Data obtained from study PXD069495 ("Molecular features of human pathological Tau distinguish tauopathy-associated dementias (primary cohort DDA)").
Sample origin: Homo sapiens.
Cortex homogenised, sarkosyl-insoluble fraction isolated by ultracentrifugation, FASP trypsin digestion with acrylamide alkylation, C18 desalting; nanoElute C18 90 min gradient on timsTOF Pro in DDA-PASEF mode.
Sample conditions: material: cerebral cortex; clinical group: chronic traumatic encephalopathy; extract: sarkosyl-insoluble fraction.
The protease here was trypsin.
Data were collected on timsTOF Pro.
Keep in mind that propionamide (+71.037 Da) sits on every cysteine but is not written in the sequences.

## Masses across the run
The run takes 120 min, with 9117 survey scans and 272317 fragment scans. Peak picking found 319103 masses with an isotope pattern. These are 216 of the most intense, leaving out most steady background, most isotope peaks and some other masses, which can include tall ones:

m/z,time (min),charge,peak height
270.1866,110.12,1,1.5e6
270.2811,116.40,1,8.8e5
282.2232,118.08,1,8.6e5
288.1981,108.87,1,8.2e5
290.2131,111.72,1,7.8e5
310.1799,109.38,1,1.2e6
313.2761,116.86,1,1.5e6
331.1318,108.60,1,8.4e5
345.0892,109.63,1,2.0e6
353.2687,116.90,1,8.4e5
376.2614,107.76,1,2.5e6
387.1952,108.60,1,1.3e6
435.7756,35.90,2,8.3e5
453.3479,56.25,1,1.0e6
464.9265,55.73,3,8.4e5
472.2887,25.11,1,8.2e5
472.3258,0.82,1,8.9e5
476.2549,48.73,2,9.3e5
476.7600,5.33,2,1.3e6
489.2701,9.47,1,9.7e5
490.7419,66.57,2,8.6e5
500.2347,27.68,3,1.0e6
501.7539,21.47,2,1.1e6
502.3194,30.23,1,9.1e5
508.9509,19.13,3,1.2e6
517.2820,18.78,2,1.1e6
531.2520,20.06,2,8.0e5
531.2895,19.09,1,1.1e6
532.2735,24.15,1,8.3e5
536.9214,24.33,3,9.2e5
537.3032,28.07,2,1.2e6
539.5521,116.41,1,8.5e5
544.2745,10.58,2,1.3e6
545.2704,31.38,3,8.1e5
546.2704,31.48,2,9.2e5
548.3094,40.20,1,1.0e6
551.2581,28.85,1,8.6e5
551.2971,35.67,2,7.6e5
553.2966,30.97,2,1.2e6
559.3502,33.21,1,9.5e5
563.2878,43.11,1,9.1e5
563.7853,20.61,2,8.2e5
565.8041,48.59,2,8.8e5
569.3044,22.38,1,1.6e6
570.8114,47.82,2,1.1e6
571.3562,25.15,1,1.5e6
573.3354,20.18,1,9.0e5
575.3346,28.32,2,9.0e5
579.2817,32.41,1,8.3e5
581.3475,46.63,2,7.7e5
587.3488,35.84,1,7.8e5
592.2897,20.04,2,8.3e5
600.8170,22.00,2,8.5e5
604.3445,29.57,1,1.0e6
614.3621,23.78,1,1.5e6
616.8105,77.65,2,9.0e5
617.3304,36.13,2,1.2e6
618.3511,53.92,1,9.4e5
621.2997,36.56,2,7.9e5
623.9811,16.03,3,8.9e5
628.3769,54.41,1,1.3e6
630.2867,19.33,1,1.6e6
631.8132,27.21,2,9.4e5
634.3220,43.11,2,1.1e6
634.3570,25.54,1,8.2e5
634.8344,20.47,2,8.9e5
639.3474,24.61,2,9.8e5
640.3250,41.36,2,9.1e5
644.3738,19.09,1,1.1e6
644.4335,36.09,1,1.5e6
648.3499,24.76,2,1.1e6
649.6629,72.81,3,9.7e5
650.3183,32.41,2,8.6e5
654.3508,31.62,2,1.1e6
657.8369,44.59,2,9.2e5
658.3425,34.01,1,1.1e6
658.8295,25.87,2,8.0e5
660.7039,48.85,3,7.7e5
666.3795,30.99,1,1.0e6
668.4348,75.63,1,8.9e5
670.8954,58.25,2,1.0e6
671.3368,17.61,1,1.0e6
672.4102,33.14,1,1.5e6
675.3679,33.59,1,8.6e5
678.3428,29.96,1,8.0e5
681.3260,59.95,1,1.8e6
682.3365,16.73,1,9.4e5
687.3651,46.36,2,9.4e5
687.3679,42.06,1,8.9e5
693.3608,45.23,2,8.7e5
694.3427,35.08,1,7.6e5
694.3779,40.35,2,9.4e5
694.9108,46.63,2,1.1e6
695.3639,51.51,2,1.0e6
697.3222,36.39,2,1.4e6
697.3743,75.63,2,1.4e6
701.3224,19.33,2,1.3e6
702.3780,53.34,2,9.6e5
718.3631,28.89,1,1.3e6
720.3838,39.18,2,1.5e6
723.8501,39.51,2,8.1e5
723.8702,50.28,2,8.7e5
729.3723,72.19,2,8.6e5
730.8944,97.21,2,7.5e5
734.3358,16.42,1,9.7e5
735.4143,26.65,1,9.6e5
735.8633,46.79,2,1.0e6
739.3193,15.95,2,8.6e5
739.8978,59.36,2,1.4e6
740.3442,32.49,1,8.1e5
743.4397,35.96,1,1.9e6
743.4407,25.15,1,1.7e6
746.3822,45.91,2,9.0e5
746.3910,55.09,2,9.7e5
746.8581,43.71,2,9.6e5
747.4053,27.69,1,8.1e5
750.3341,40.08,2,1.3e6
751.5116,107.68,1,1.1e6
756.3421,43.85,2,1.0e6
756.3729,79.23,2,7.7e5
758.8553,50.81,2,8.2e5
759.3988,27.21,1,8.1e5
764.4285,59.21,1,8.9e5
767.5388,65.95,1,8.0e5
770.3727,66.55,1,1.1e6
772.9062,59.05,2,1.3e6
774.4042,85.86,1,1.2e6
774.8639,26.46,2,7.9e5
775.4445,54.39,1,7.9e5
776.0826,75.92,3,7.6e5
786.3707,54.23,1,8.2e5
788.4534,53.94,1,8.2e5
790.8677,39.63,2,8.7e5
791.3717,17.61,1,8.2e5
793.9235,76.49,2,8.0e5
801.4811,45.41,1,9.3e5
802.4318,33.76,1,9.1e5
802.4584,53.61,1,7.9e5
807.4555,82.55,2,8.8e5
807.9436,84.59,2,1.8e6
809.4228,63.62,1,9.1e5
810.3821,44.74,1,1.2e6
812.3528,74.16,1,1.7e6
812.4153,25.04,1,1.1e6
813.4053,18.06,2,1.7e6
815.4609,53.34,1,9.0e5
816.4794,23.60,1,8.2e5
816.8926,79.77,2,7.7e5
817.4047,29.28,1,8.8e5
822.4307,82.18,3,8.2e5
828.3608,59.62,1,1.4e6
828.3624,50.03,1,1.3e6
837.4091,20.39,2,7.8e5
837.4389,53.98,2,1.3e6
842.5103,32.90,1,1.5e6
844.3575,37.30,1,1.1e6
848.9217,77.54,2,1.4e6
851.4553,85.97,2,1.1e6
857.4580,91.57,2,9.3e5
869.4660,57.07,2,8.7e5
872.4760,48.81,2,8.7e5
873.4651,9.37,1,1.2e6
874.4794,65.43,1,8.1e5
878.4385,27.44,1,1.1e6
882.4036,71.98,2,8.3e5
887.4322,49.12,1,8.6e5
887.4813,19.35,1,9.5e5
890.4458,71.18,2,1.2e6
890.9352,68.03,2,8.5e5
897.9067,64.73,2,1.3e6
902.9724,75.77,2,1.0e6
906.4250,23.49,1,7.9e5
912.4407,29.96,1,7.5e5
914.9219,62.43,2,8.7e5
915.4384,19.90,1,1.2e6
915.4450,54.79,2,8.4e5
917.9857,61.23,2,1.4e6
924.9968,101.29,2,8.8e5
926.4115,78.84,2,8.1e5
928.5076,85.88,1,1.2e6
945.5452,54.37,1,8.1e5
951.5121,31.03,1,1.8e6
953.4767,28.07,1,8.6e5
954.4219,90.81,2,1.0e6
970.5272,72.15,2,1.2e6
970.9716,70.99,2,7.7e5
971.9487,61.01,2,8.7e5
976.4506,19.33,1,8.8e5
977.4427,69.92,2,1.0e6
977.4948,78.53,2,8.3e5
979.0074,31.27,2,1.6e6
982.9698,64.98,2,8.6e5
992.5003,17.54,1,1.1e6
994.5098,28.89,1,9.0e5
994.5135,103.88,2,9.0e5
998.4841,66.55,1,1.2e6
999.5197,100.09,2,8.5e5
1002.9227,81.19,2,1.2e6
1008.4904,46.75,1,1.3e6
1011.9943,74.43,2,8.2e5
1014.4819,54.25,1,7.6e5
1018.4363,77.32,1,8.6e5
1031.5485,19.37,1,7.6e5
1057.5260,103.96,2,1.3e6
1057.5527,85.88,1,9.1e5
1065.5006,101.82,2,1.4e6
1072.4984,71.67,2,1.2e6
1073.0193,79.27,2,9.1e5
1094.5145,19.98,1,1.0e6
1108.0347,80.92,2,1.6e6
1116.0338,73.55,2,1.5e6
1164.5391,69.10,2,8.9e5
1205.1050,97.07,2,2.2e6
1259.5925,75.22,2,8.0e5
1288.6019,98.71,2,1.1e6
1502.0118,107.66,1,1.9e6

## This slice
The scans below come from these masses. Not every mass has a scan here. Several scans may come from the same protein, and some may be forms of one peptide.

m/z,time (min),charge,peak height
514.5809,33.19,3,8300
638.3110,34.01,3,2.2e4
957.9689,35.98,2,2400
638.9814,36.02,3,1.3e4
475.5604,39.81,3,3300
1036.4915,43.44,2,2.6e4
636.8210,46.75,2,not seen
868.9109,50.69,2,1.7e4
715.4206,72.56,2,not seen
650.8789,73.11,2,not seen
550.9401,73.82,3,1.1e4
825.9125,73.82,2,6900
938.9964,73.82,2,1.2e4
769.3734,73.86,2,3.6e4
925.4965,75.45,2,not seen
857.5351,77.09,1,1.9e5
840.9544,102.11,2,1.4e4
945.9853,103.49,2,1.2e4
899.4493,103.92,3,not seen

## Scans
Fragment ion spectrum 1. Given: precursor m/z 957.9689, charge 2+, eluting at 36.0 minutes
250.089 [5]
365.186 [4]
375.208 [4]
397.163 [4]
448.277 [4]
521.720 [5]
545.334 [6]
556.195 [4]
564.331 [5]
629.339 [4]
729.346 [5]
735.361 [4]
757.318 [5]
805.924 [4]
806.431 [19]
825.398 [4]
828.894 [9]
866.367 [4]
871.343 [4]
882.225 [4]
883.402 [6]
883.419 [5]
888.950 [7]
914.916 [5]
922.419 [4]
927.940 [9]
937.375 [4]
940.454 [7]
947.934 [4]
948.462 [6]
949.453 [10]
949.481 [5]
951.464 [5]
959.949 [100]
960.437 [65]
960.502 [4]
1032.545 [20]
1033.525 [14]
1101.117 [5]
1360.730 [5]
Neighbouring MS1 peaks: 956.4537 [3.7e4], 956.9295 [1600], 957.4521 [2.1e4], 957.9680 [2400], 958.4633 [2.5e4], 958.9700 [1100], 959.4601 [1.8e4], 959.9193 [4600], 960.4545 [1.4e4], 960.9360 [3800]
Fragment assignments: 448.277 y(4)+ | 545.334 y(5)+ | 806.431 y(7)+ | 1032.545 y(9)+ | 1360.730 y(12)+ | 883.402 b(7)+ | 866.367 b(7)-NH3+ | 949.453 precursor-NH3++
Peptide: CEHNLSKPEFNPTSIK
Est. probability: 90%
Not ruled out: nothing close
Source protein: Dynactin subunit 4 (DCTN4, Q9UJW0)

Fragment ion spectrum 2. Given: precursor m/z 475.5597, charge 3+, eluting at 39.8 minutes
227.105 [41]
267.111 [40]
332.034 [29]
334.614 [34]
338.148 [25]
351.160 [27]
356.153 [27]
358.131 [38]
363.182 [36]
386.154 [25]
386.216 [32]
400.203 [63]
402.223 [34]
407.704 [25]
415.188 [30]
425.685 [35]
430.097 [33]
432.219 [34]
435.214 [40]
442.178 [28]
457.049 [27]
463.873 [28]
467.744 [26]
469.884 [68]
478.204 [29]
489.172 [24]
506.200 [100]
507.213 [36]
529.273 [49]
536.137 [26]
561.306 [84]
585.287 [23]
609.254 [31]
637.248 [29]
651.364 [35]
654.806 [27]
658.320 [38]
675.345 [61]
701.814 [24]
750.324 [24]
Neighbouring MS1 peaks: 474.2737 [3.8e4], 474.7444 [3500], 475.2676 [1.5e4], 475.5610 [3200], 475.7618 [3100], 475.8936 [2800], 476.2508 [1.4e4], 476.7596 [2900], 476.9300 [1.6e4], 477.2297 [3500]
Fragment assignments: 561.306 y(4)+ | 675.345 y(5)+ | 506.200 b(4)+ | 637.248 b(5)+ | 750.324 b(6)+ | 658.320 y(5)-NH3+ | 489.172 b(4)-NH3+ | 478.204 a(4)+ | 469.884 precursor-NH3+++
Peptide: (pyro)-EQEHMINWVEK
Est. probability: 30%
Not ruled out: something unlisted, 70%
Source protein: ATP synthase peripheral stalk subunit b, mitochondrial (ATP5PB, P24539), if the peptide is right

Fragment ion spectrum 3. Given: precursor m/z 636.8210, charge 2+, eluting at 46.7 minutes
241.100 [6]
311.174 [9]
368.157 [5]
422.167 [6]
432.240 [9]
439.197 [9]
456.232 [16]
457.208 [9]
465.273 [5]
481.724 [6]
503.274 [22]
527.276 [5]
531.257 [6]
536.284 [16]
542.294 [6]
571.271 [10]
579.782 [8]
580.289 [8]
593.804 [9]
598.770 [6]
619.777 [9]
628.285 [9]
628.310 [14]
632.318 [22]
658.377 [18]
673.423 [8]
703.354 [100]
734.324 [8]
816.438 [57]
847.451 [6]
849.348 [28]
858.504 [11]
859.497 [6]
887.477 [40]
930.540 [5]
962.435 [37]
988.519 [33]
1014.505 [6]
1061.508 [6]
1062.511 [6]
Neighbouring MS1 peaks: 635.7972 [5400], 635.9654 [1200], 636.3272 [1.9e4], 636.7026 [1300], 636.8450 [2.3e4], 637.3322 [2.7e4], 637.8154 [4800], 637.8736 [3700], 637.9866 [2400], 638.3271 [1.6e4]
Fragment assignments: 503.274 y(4)+ | 632.318 y(5)+ | 816.438 y(7)+ | 887.477 y(8)+ | 457.208 b(4)+ | 368.157 b(3)-H2O+ | 439.197 b(4)-H2O+ | 628.310 precursor-NH3++
Peptide: QQEAALELEEL
Est. probability: 45%
Not ruled out: GAEGAAEAEGVRR, 5%; something unlisted, 50%
Source protein: Caldesmon (CALD1, Q05682), if the peptide is right

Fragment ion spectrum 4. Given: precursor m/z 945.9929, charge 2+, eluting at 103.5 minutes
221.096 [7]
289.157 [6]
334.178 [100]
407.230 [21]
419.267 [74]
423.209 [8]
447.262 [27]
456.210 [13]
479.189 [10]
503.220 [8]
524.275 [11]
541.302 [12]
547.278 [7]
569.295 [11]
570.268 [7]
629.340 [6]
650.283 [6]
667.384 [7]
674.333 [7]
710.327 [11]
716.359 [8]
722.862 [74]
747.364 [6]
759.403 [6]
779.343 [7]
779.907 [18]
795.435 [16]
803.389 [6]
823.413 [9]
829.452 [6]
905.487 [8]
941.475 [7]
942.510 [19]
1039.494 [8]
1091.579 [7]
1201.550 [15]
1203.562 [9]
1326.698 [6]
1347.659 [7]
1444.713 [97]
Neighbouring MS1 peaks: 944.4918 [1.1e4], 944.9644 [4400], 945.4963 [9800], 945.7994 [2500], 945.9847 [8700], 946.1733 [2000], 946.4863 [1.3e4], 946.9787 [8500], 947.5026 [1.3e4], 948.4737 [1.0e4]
Fragment assignments: 407.230 y(3)+ | 667.384 y(5)+ | 795.435 y(6)+ | 942.510 y(7)+ | 1347.659 y(10)+ | 674.333 y(10)++ | 1444.713 y(11)+ | 722.862 y(11)++ | 221.096 b(2)+ | 334.178 b(3)+ | 447.262 b(4)+ | 419.267 a(4)+ | 570.268 internal-FFQF | 650.283 internal-PEEFF
Peptide: YGLIPEEFFQFLYPK
Est. probability: 99%
Not ruled out: nothing close
Source protein: ATP synthase peripheral stalk subunit b, mitochondrial (ATP5PB, P24539)

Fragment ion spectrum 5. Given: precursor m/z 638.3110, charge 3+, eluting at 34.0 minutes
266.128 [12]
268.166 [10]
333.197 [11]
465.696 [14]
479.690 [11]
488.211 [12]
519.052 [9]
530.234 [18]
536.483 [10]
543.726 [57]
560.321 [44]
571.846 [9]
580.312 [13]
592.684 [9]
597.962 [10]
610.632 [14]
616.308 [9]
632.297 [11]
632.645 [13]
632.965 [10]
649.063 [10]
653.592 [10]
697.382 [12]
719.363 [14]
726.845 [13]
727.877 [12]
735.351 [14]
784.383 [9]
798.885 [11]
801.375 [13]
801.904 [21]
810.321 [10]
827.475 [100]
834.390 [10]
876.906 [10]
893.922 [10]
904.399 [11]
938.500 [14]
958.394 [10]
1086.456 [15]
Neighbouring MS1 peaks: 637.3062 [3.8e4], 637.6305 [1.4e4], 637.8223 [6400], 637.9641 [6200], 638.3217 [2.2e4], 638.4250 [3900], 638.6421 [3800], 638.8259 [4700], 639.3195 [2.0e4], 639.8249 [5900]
Fragment assignments: 333.197 y(2)+ | 560.321 y(4)+ | 827.475 y(7)+ | 727.877 y(13)++ | 958.394 b(8)+ | 479.690 b(8)++ | 1086.456 b(9)+ | 543.726 b(9)++ | 726.845 b(13)++ | 938.500 y(8)-NH3+ | 719.363 y(13)-NH3++ | 632.297 precursor-H2O+++ | 632.645 precursor-NH3+++ | 266.128 internal-HQ | 268.166 internal-PAV
Peptide: CHFSTSSHQPAVVQWK
Est. probability: 90%
Not ruled out: nothing close
Source protein: Immunoglobulin-like domain-containing receptor 2 (ILDR2, Q71H61)

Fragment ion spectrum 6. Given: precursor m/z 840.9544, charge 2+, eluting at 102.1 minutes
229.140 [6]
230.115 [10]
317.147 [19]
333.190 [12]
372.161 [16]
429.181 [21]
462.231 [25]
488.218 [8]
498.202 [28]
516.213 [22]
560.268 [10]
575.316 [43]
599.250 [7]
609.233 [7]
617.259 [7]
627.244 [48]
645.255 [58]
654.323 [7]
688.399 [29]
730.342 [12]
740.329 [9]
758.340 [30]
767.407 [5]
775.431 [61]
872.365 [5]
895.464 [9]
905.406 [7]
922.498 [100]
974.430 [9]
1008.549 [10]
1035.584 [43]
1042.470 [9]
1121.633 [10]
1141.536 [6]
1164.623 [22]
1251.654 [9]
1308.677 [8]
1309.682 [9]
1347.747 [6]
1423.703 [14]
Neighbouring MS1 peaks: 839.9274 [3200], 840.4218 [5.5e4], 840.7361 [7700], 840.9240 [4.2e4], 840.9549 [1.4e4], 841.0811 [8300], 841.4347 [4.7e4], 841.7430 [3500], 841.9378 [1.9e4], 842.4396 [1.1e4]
Fragment assignments: 230.115 y(2)+ | 317.147 y(3)+ | 560.268 y(6)+ | 654.323 b(5)+ | 767.407 b(6)+ | 895.464 b(7)+ | 1008.549 b(8)+ | 1121.633 b(9)+
Peptide: WPQELLQLLGSVSPN
Est. probability: 90%
Not ruled out: nothing close
Source protein: Neurochondrin (NCDN, Q9UBB6)

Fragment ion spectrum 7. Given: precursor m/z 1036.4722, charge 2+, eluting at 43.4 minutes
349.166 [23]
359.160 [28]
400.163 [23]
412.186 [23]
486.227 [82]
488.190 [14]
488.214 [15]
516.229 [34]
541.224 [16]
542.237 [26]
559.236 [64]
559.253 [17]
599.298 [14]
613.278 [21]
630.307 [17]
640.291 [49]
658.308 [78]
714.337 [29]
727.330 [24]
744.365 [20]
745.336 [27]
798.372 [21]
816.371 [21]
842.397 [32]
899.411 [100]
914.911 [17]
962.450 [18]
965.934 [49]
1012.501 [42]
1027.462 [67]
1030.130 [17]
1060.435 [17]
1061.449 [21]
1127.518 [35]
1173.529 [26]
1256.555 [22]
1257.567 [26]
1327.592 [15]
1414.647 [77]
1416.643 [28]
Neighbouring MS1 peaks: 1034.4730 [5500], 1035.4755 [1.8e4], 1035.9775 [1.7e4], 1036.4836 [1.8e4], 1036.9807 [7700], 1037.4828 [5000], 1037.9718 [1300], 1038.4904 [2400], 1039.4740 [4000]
Fragment assignments: 349.166 y(2)+ | 486.227 y(3)+ | 599.298 y(4)+ | 714.337 y(5)+ | 842.397 y(7)+ | 899.411 y(8)+ | 1012.501 y(9)+ | 1127.518 y(10)+ | 1256.555 y(11)+ | 1327.592 y(12)+ | 1414.647 y(13)+ | 914.911 y(17)++ | 559.236 b(6)+ | 658.308 b(7)+ | 745.336 b(8)+ | 816.371 b(9)+ | 1060.435 b(11)+ | 1173.529 b(12)+ | 412.186 b(5)-H2O+ | 541.224 b(6)-H2O+ | 640.291 b(7)-H2O+ | 727.330 b(8)-H2O+ | 798.372 b(9)-H2O+ | 630.307 a(7)+ | 1027.462 precursor-H2O++ | 1257.567 y(11)+ isotope
Peptide: AATGEEVSAEDLGGADLHCR
Est. probability: 99%
Not ruled out: nothing close
Source protein: Methylcrotonoyl-CoA carboxylase beta chain, mitochondrial (MCCC2, Q9HCC0)

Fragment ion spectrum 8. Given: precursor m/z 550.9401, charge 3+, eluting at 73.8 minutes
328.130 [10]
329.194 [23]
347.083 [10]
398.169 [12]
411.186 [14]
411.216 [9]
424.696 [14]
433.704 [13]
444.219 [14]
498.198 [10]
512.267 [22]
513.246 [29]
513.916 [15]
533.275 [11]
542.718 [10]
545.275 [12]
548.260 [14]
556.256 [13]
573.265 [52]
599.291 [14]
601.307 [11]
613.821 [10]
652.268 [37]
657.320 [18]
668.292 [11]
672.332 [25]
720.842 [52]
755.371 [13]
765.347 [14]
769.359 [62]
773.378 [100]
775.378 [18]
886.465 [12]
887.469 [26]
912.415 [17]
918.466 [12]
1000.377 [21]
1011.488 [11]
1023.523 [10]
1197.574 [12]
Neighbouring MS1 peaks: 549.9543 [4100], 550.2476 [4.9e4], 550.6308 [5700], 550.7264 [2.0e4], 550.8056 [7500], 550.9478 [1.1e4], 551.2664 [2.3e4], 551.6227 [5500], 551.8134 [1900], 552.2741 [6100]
Fragment assignments: 329.194 y(3)+ | 444.219 y(4)+ | 573.265 y(5)+ | 672.332 y(6)+ | 773.378 y(7)+ | 886.465 y(8)+ | 1023.523 y(9)+ | 512.267 y(9)++ | 1197.574 y(10)+ | 599.291 y(10)++ | 720.842 y(12)++ | 769.359 y(13)++ | 513.246 y(13)+++ | 765.347 b(6)+ | 755.371 y(7)-H2O+ | 545.275 precursor-NH3+++ | 652.268 internal-PGWCH
Peptide: LPGWCHLTVEDGPR
Est. probability: 99%
Not ruled out: nothing close
Source protein: Neurochondrin (NCDN, Q9UBB6)

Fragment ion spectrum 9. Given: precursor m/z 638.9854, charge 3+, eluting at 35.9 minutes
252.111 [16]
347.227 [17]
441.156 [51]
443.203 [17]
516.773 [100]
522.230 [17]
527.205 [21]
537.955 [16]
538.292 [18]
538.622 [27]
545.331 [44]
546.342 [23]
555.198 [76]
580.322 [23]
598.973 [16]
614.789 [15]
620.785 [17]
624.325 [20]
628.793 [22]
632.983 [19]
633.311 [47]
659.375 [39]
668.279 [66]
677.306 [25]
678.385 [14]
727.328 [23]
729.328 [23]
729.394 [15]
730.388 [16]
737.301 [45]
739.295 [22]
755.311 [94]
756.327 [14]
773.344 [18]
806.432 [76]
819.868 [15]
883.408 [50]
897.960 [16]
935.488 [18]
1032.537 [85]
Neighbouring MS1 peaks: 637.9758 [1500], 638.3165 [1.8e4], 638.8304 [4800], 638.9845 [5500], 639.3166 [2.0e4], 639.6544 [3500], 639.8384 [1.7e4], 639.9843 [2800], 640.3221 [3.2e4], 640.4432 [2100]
Same neutral mass as scan 1, at another charge and at about the same time. The peaks in common include that scan's b(7)+, y(5)+, y(7)+ and y(9)+.
Fragment assignments: 347.227 y(3)+ | 545.331 y(5)+ | 659.375 y(6)+ | 806.432 y(7)+ | 935.488 y(8)+ | 1032.537 y(9)+ | 516.773 y(9)++ | 624.325 y(11)++ | 537.955 y(14)+++ | 441.156 b(3)+ | 555.198 b(4)+ | 668.279 b(5)+ | 755.311 b(6)+ | 883.408 b(7)+ | 628.793 b(10)++ | 729.394 y(13)-NH3++ | 737.301 b(6)-H2O+ | 677.306 b(11)-NH3++ | 819.868 b(14)-NH3++ | 527.205 a(4)+ | 632.983 precursor-H2O+++ | 633.311 precursor-NH3+++ | 252.111 internal-HN | 538.292 y(14)+++ isotope | 538.622 y(14)+++ 2nd isotope
Peptide: CEHNLSKPEFNPTSIK
Est. probability: 99%
Not ruled out: nothing close
Source protein: Dynactin subunit 4 (DCTN4, Q9UJW0)

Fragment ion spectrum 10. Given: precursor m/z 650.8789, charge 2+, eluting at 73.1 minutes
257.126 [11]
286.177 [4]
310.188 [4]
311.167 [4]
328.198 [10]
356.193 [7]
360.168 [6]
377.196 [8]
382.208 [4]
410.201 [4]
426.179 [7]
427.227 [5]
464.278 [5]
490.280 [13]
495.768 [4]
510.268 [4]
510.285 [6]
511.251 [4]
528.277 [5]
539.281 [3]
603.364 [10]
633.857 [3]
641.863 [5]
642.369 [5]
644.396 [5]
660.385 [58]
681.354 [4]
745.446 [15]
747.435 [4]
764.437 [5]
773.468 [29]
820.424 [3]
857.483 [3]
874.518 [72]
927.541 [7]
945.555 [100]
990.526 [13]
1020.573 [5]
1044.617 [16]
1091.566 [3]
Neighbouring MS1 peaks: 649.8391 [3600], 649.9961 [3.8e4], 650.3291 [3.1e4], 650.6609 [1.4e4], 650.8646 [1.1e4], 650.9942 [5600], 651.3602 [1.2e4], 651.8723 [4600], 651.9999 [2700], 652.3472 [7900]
Fragment assignments: 377.196 y(3)+ | 490.280 y(4)+ | 603.364 y(5)+ | 660.385 y(6)+ | 773.468 y(7)+ | 874.518 y(8)+ | 945.555 y(9)+ | 1044.617 y(10)+ | 257.126 b(3)+ | 356.193 b(4)+ | 427.227 b(5)+ | 528.277 b(6)+ | 360.168 y(3)-NH3+ | 857.483 y(8)-NH3+ | 927.541 y(9)-H2O+ | 464.278 y(9)-H2O++ | 410.201 b(5)-NH3+ | 510.268 b(6)-H2O+ | 511.251 b(6)-NH3+ | 681.354 b(8)-NH3+ | 328.198 a(4)+ | 641.863 precursor-H2O++ | 286.177 internal-ATL | 642.369 precursor-H2O++ isotope
Peptide: AANVATLGLLMAR
Est. probability: 99%
Not ruled out: nothing close
Source protein: Neurochondrin (NCDN, Q9UBB6)

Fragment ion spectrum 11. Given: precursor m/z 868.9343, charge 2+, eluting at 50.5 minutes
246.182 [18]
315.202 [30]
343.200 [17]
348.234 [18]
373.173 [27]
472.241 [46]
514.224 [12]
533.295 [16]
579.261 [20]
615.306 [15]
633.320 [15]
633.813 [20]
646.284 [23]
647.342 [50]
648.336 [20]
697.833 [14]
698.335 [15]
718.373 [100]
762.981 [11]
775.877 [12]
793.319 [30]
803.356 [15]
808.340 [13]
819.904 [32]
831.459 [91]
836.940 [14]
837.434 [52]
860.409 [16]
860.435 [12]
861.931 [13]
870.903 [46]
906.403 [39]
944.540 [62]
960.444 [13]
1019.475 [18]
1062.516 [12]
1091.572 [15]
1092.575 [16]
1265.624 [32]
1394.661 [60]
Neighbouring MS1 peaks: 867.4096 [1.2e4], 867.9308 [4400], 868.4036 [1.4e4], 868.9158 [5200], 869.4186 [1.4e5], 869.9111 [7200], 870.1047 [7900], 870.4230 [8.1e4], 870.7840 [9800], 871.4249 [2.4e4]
Fragment assignments: 246.182 y(2)+ | 533.295 y(5)+ | 647.342 y(6)+ | 718.373 y(7)+ | 831.459 y(8)+ | 944.540 y(9)+ | 1091.572 y(10)+ | 1265.624 y(11)+ | 633.320 y(11)++ | 1394.661 y(12)+ | 697.833 y(12)++ | 775.877 y(14)++ | 343.200 b(4)+ | 472.241 b(5)+ | 646.284 b(6)+ | 793.319 b(7)+ | 906.403 b(8)+ | 1019.475 b(9)+ | 315.202 a(4)+ | 860.409 precursor-NH3++ | 373.173 internal-SGVE | 698.335 y(12)++ isotope | 1092.575 y(10)+ isotope
Peptide: VSGVECM(ox)IIANDATVK
Est. probability: 99%
Not ruled out: nothing close
Source protein: Methylcrotonoyl-CoA carboxylase beta chain, mitochondrial (MCCC2, Q9HCC0)

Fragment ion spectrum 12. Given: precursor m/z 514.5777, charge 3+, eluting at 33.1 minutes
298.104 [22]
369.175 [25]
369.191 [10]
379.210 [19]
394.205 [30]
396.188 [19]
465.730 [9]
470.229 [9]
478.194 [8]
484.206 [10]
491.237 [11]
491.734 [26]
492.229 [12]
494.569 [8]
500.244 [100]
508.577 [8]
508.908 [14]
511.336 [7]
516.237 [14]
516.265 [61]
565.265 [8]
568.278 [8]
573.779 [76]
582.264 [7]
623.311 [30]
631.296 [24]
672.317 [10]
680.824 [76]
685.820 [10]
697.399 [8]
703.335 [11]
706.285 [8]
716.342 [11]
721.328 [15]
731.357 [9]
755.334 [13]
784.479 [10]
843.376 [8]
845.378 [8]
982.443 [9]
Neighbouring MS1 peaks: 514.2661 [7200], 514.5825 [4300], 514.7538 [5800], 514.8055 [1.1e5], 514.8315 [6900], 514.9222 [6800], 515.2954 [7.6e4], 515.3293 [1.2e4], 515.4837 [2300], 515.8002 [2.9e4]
Fragment assignments: nothing assigned
Peptide: no peptide assigned

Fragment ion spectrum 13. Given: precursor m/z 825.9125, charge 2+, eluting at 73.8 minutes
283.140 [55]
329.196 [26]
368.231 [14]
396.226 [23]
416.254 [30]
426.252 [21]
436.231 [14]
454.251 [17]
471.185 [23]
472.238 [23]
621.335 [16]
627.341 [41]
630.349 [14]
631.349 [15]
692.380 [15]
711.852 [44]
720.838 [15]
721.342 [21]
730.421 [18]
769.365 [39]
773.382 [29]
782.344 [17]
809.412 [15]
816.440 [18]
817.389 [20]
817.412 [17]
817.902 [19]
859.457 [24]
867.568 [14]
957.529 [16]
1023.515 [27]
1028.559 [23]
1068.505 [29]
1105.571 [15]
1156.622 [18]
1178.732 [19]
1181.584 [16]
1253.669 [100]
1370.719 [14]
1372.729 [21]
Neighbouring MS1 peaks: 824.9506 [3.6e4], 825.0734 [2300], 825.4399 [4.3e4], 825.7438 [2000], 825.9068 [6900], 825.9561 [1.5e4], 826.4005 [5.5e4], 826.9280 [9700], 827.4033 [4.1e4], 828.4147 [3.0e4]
Same neutral mass as scan 8, at another charge and at about the same time. Recurring here: scan 8's y(3)+, y(7)+, y(9)+, y(12)++ and y(13)++.
Fragment assignments: 329.196 y(3)+ | 773.382 y(7)+ | 1023.515 y(9)+ | 720.838 y(12)++ | 769.365 y(13)++ | 454.251 b(4)+ | 436.231 b(4)-H2O+ | 426.252 a(4)+ | 817.389 precursor-NH3++ | 721.342 y(12)++ isotope
Peptide: LPGWCHLTVEDGPR
Est. probability: 80%
Not ruled out: something unlisted, 20%
Source protein: Neurochondrin (NCDN, Q9UBB6), if the peptide is right

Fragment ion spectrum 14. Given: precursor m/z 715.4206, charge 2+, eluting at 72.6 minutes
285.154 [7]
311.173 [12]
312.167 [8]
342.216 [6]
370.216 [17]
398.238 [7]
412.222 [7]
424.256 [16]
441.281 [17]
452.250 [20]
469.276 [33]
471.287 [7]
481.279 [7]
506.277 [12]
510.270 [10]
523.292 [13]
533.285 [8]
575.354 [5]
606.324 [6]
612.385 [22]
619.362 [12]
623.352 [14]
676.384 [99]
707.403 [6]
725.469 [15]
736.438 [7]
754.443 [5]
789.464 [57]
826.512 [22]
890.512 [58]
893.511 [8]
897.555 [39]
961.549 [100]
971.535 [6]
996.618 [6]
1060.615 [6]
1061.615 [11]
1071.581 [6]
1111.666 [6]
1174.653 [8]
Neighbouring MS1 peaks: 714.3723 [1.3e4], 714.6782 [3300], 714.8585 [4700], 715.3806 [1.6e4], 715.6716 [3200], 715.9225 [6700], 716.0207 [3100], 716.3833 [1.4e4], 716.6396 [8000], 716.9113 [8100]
Relative to scan 10, this peptide measures about 129.08 Da heavier. Shifted by that mass: scan 10's y(3)+ to 506.277 (y(4)+ here), y(4)+ to 619.362 (y(5)+ here), y(6)+ to 789.464 (y(7)+ here).
Fragment assignments: 506.277 y(4)+ | 619.362 y(5)+ | 676.384 y(6)+ | 789.464 y(7)+ | 890.512 y(8)+ | 961.549 y(9)+ | 481.279 y(9)++ | 1060.615 y(10)+ | 1174.653 y(11)+ | 623.352 y(12)++ | 469.276 b(5)+ | 754.443 b(8)+ | 612.385 y(6)-CH4SO+ | 725.469 y(7)-CH4SO+ | 826.512 y(8)-CH4SO+ | 897.555 y(9)-CH4SO+ | 996.618 y(10)-CH4SO+ | 452.250 b(5)-NH3+ | 523.292 b(6)-NH3+ | 736.438 b(8)-H2O+ | 441.281 a(5)+ | 285.154 internal-ANV
Peptide: LAANVATLGLLM(ox)AR
Est. probability: 99%
Not ruled out: nothing close
Source protein: Neurochondrin (NCDN, Q9UBB6)

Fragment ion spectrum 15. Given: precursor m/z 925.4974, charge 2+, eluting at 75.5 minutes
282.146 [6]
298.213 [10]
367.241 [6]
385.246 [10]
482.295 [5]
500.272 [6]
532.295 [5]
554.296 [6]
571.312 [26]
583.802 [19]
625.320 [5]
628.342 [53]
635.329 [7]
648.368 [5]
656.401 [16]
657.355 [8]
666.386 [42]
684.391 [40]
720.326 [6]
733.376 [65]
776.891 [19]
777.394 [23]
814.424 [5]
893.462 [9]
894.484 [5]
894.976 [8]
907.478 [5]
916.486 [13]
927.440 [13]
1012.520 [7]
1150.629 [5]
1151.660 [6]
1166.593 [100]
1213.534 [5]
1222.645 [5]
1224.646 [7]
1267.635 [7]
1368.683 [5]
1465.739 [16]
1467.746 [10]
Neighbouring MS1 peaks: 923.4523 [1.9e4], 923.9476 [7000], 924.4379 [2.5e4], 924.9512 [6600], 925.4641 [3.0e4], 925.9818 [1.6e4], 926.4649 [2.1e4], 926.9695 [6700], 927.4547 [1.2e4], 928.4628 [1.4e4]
Fragment assignments: 628.342 y(6)+ | 814.424 y(7)+ | 1012.520 y(9)+ | 1166.593 y(11)+ | 583.802 y(11)++ | 1267.635 y(12)+ | 1368.683 y(13)+ | 1465.739 y(14)+ | 733.376 y(14)++ | 776.891 y(15)++ | 298.213 b(3)+ | 385.246 b(4)+ | 482.295 b(5)+ | 684.391 b(7)+ | 1222.645 b(12)+ | 625.320 y(12)-H2O++ | 666.386 b(7)-H2O+ | 656.401 a(7)+ | 916.486 precursor-H2O++ | 777.394 y(15)++ isotope
Peptide: LAISPTTPGPTWPGDALR
Est. probability: 90%
Not ruled out: nothing close
Source protein: Neurochondrin (NCDN, Q9UBB6)

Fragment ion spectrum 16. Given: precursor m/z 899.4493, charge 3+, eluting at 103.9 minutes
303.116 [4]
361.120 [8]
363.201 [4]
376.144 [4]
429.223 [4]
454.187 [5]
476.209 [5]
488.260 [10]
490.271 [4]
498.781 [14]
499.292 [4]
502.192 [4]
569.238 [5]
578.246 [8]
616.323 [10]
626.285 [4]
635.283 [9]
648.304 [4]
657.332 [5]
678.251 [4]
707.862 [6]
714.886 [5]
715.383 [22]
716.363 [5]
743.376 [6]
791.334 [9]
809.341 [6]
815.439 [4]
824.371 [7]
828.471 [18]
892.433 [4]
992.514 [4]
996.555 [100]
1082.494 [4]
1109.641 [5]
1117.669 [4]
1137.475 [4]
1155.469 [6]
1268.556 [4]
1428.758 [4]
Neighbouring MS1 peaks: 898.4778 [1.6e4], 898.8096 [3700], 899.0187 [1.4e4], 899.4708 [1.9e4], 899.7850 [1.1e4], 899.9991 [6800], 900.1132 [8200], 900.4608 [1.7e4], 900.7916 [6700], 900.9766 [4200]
Fragment assignments: 488.260 y(4)+ | 616.323 y(5)+ | 715.383 y(6)+ | 828.471 y(7)+ | 996.555 y(9)+ | 498.781 y(9)++ | 1109.641 y(10)+ | 1428.758 y(13)+ | 714.886 y(13)++ | 361.120 b(3)+ | 809.341 b(7)+ | 1155.469 b(10)+ | 1268.556 b(11)+ | 490.271 y(9)-NH3++ | 992.514 y(18)-NH3++ | 678.251 b(6)-H2O+ | 791.334 b(7)-H2O+ | 1137.475 b(10)-H2O+
Peptide: DACFTSLMNTLMTSLPALVQQQGR
Est. probability: 90%
Not ruled out: nothing close
Source protein: Neurochondrin (NCDN, Q9UBB6)

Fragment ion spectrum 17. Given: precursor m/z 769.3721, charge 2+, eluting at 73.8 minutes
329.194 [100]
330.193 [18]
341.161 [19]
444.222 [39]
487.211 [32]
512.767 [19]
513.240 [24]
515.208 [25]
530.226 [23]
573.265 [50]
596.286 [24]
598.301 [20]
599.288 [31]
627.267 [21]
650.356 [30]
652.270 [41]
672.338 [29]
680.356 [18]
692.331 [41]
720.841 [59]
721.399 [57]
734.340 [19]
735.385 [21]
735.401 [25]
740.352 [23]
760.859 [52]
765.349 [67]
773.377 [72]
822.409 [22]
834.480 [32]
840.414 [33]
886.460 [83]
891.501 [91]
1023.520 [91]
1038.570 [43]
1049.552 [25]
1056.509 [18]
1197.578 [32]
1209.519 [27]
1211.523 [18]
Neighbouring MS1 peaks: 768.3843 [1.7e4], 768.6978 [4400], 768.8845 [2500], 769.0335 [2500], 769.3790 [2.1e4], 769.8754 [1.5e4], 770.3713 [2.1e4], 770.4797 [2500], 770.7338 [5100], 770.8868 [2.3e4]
Against scan 8, this peptide measures about 113.07 Da lighter. The peaks in common include that scan's y(5)+, y(6)+, y(7)+, y(8)+, y(9)+, y(10)+, y(10)++ and y(12)++. Moved by the same mass: that scan's b(6)+ to 652.270 (b(5)+ here).
Fragment assignments: 329.194 y(3)+ | 444.222 y(4)+ | 573.265 y(5)+ | 672.338 y(6)+ | 773.377 y(7)+ | 886.460 y(8)+ | 1023.520 y(9)+ | 1197.578 y(10)+ | 599.288 y(10)++ | 692.331 y(11)++ | 720.841 y(12)++ | 341.161 b(3)+ | 515.208 b(4)+ | 652.270 b(5)+ | 765.349 b(6)+ | 1209.519 b(10)+ | 487.211 a(4)+ | 760.859 precursor-NH3++
Peptide: PGWCHLTVEDGPR
Est. probability: 99%
Not ruled out: nothing close
Source protein: Neurochondrin (NCDN, Q9UBB6)

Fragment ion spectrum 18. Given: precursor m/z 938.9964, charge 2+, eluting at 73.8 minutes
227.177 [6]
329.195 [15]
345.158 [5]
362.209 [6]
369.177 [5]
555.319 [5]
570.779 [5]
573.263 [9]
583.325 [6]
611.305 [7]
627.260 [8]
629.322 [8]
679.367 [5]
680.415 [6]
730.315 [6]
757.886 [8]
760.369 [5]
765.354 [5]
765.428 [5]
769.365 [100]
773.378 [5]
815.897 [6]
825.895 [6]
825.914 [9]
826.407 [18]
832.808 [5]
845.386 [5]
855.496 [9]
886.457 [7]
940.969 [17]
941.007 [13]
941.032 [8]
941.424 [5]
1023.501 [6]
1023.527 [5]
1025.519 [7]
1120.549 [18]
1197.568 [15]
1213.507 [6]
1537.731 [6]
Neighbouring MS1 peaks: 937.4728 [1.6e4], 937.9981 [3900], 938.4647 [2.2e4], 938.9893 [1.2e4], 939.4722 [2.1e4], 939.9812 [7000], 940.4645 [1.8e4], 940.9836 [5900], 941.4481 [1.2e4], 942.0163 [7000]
Relative to scan 8, this peptide measures about 226.18 Da heavier. Recurring here: that scan's y(3)+, y(5)+, y(7)+, y(8)+, y(9)+, y(10)+ and y(13)++.
Fragment assignments: 329.195 y(3)+ | 573.263 y(5)+ | 773.378 y(7)+ | 886.457 y(8)+ | 1023.527 y(9)+ | 1197.568 y(10)+ | 1537.731 y(13)+ | 769.365 y(13)++ | 825.914 y(14)++ | 227.177 b(2)+ | 680.415 b(6)+ | 760.369 y(13)-H2O++ | 765.354 internal-PGWCHL
Peptide: LLLPGWCHLTVEDGPR
Est. probability: 99%
Not ruled out: nothing close
Source protein: Neurochondrin (NCDN, Q9UBB6)

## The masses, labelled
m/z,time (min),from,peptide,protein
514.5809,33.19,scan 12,unknown,-
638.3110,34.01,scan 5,CHFSTSSHQPAVVQWK,ILDR2
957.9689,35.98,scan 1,CEHNLSKPEFNPTSIK,DCTN4
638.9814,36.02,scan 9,CEHNLSKPEFNPTSIK,DCTN4
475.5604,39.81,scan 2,(pyro)-EQEHMINWVEK (only a guess),"ATP5PB, if the peptide is right"
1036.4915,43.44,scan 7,AATGEEVSAEDLGGADLHCR,MCCC2
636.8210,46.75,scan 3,QQEAALELEEL (only a guess),"CALD1, if the peptide is right"
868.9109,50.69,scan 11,VSGVECM(ox)IIANDATVK,MCCC2
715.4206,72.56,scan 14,LAANVATLGLLM(ox)AR,NCDN
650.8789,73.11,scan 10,AANVATLGLLMAR,NCDN
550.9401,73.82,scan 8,LPGWCHLTVEDGPR,NCDN
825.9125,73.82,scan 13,LPGWCHLTVEDGPR (uncertain),"NCDN, if the peptide is right"
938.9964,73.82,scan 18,LLLPGWCHLTVEDGPR,NCDN
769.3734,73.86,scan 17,PGWCHLTVEDGPR,NCDN
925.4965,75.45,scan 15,LAISPTTPGPTWPGDALR,NCDN
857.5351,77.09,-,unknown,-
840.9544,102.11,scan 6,WPQELLQLLGSVSPN,NCDN
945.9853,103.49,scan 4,YGLIPEEFFQFLYPK,ATP5PB
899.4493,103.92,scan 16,DACFTSLMNTLMTSLPALVQQQGR,NCDN

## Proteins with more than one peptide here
- Scans 6, 8, 10, 14, 15, 16, 17 and 18: 8 peptides of Neurochondrin (NCDN, Q9UBB6). These scans cover residues 445-478, 539-562, 565-578 and 663-677 of its 729 residues. Scan 13 may belong here too.
- Scans 7 and 11: 2 peptides of Methylcrotonoyl-CoA carboxylase beta chain, mitochondrial (MCCC2, Q9HCC0). These scans cover residues 126-141 and 249-268 of its 563 residues.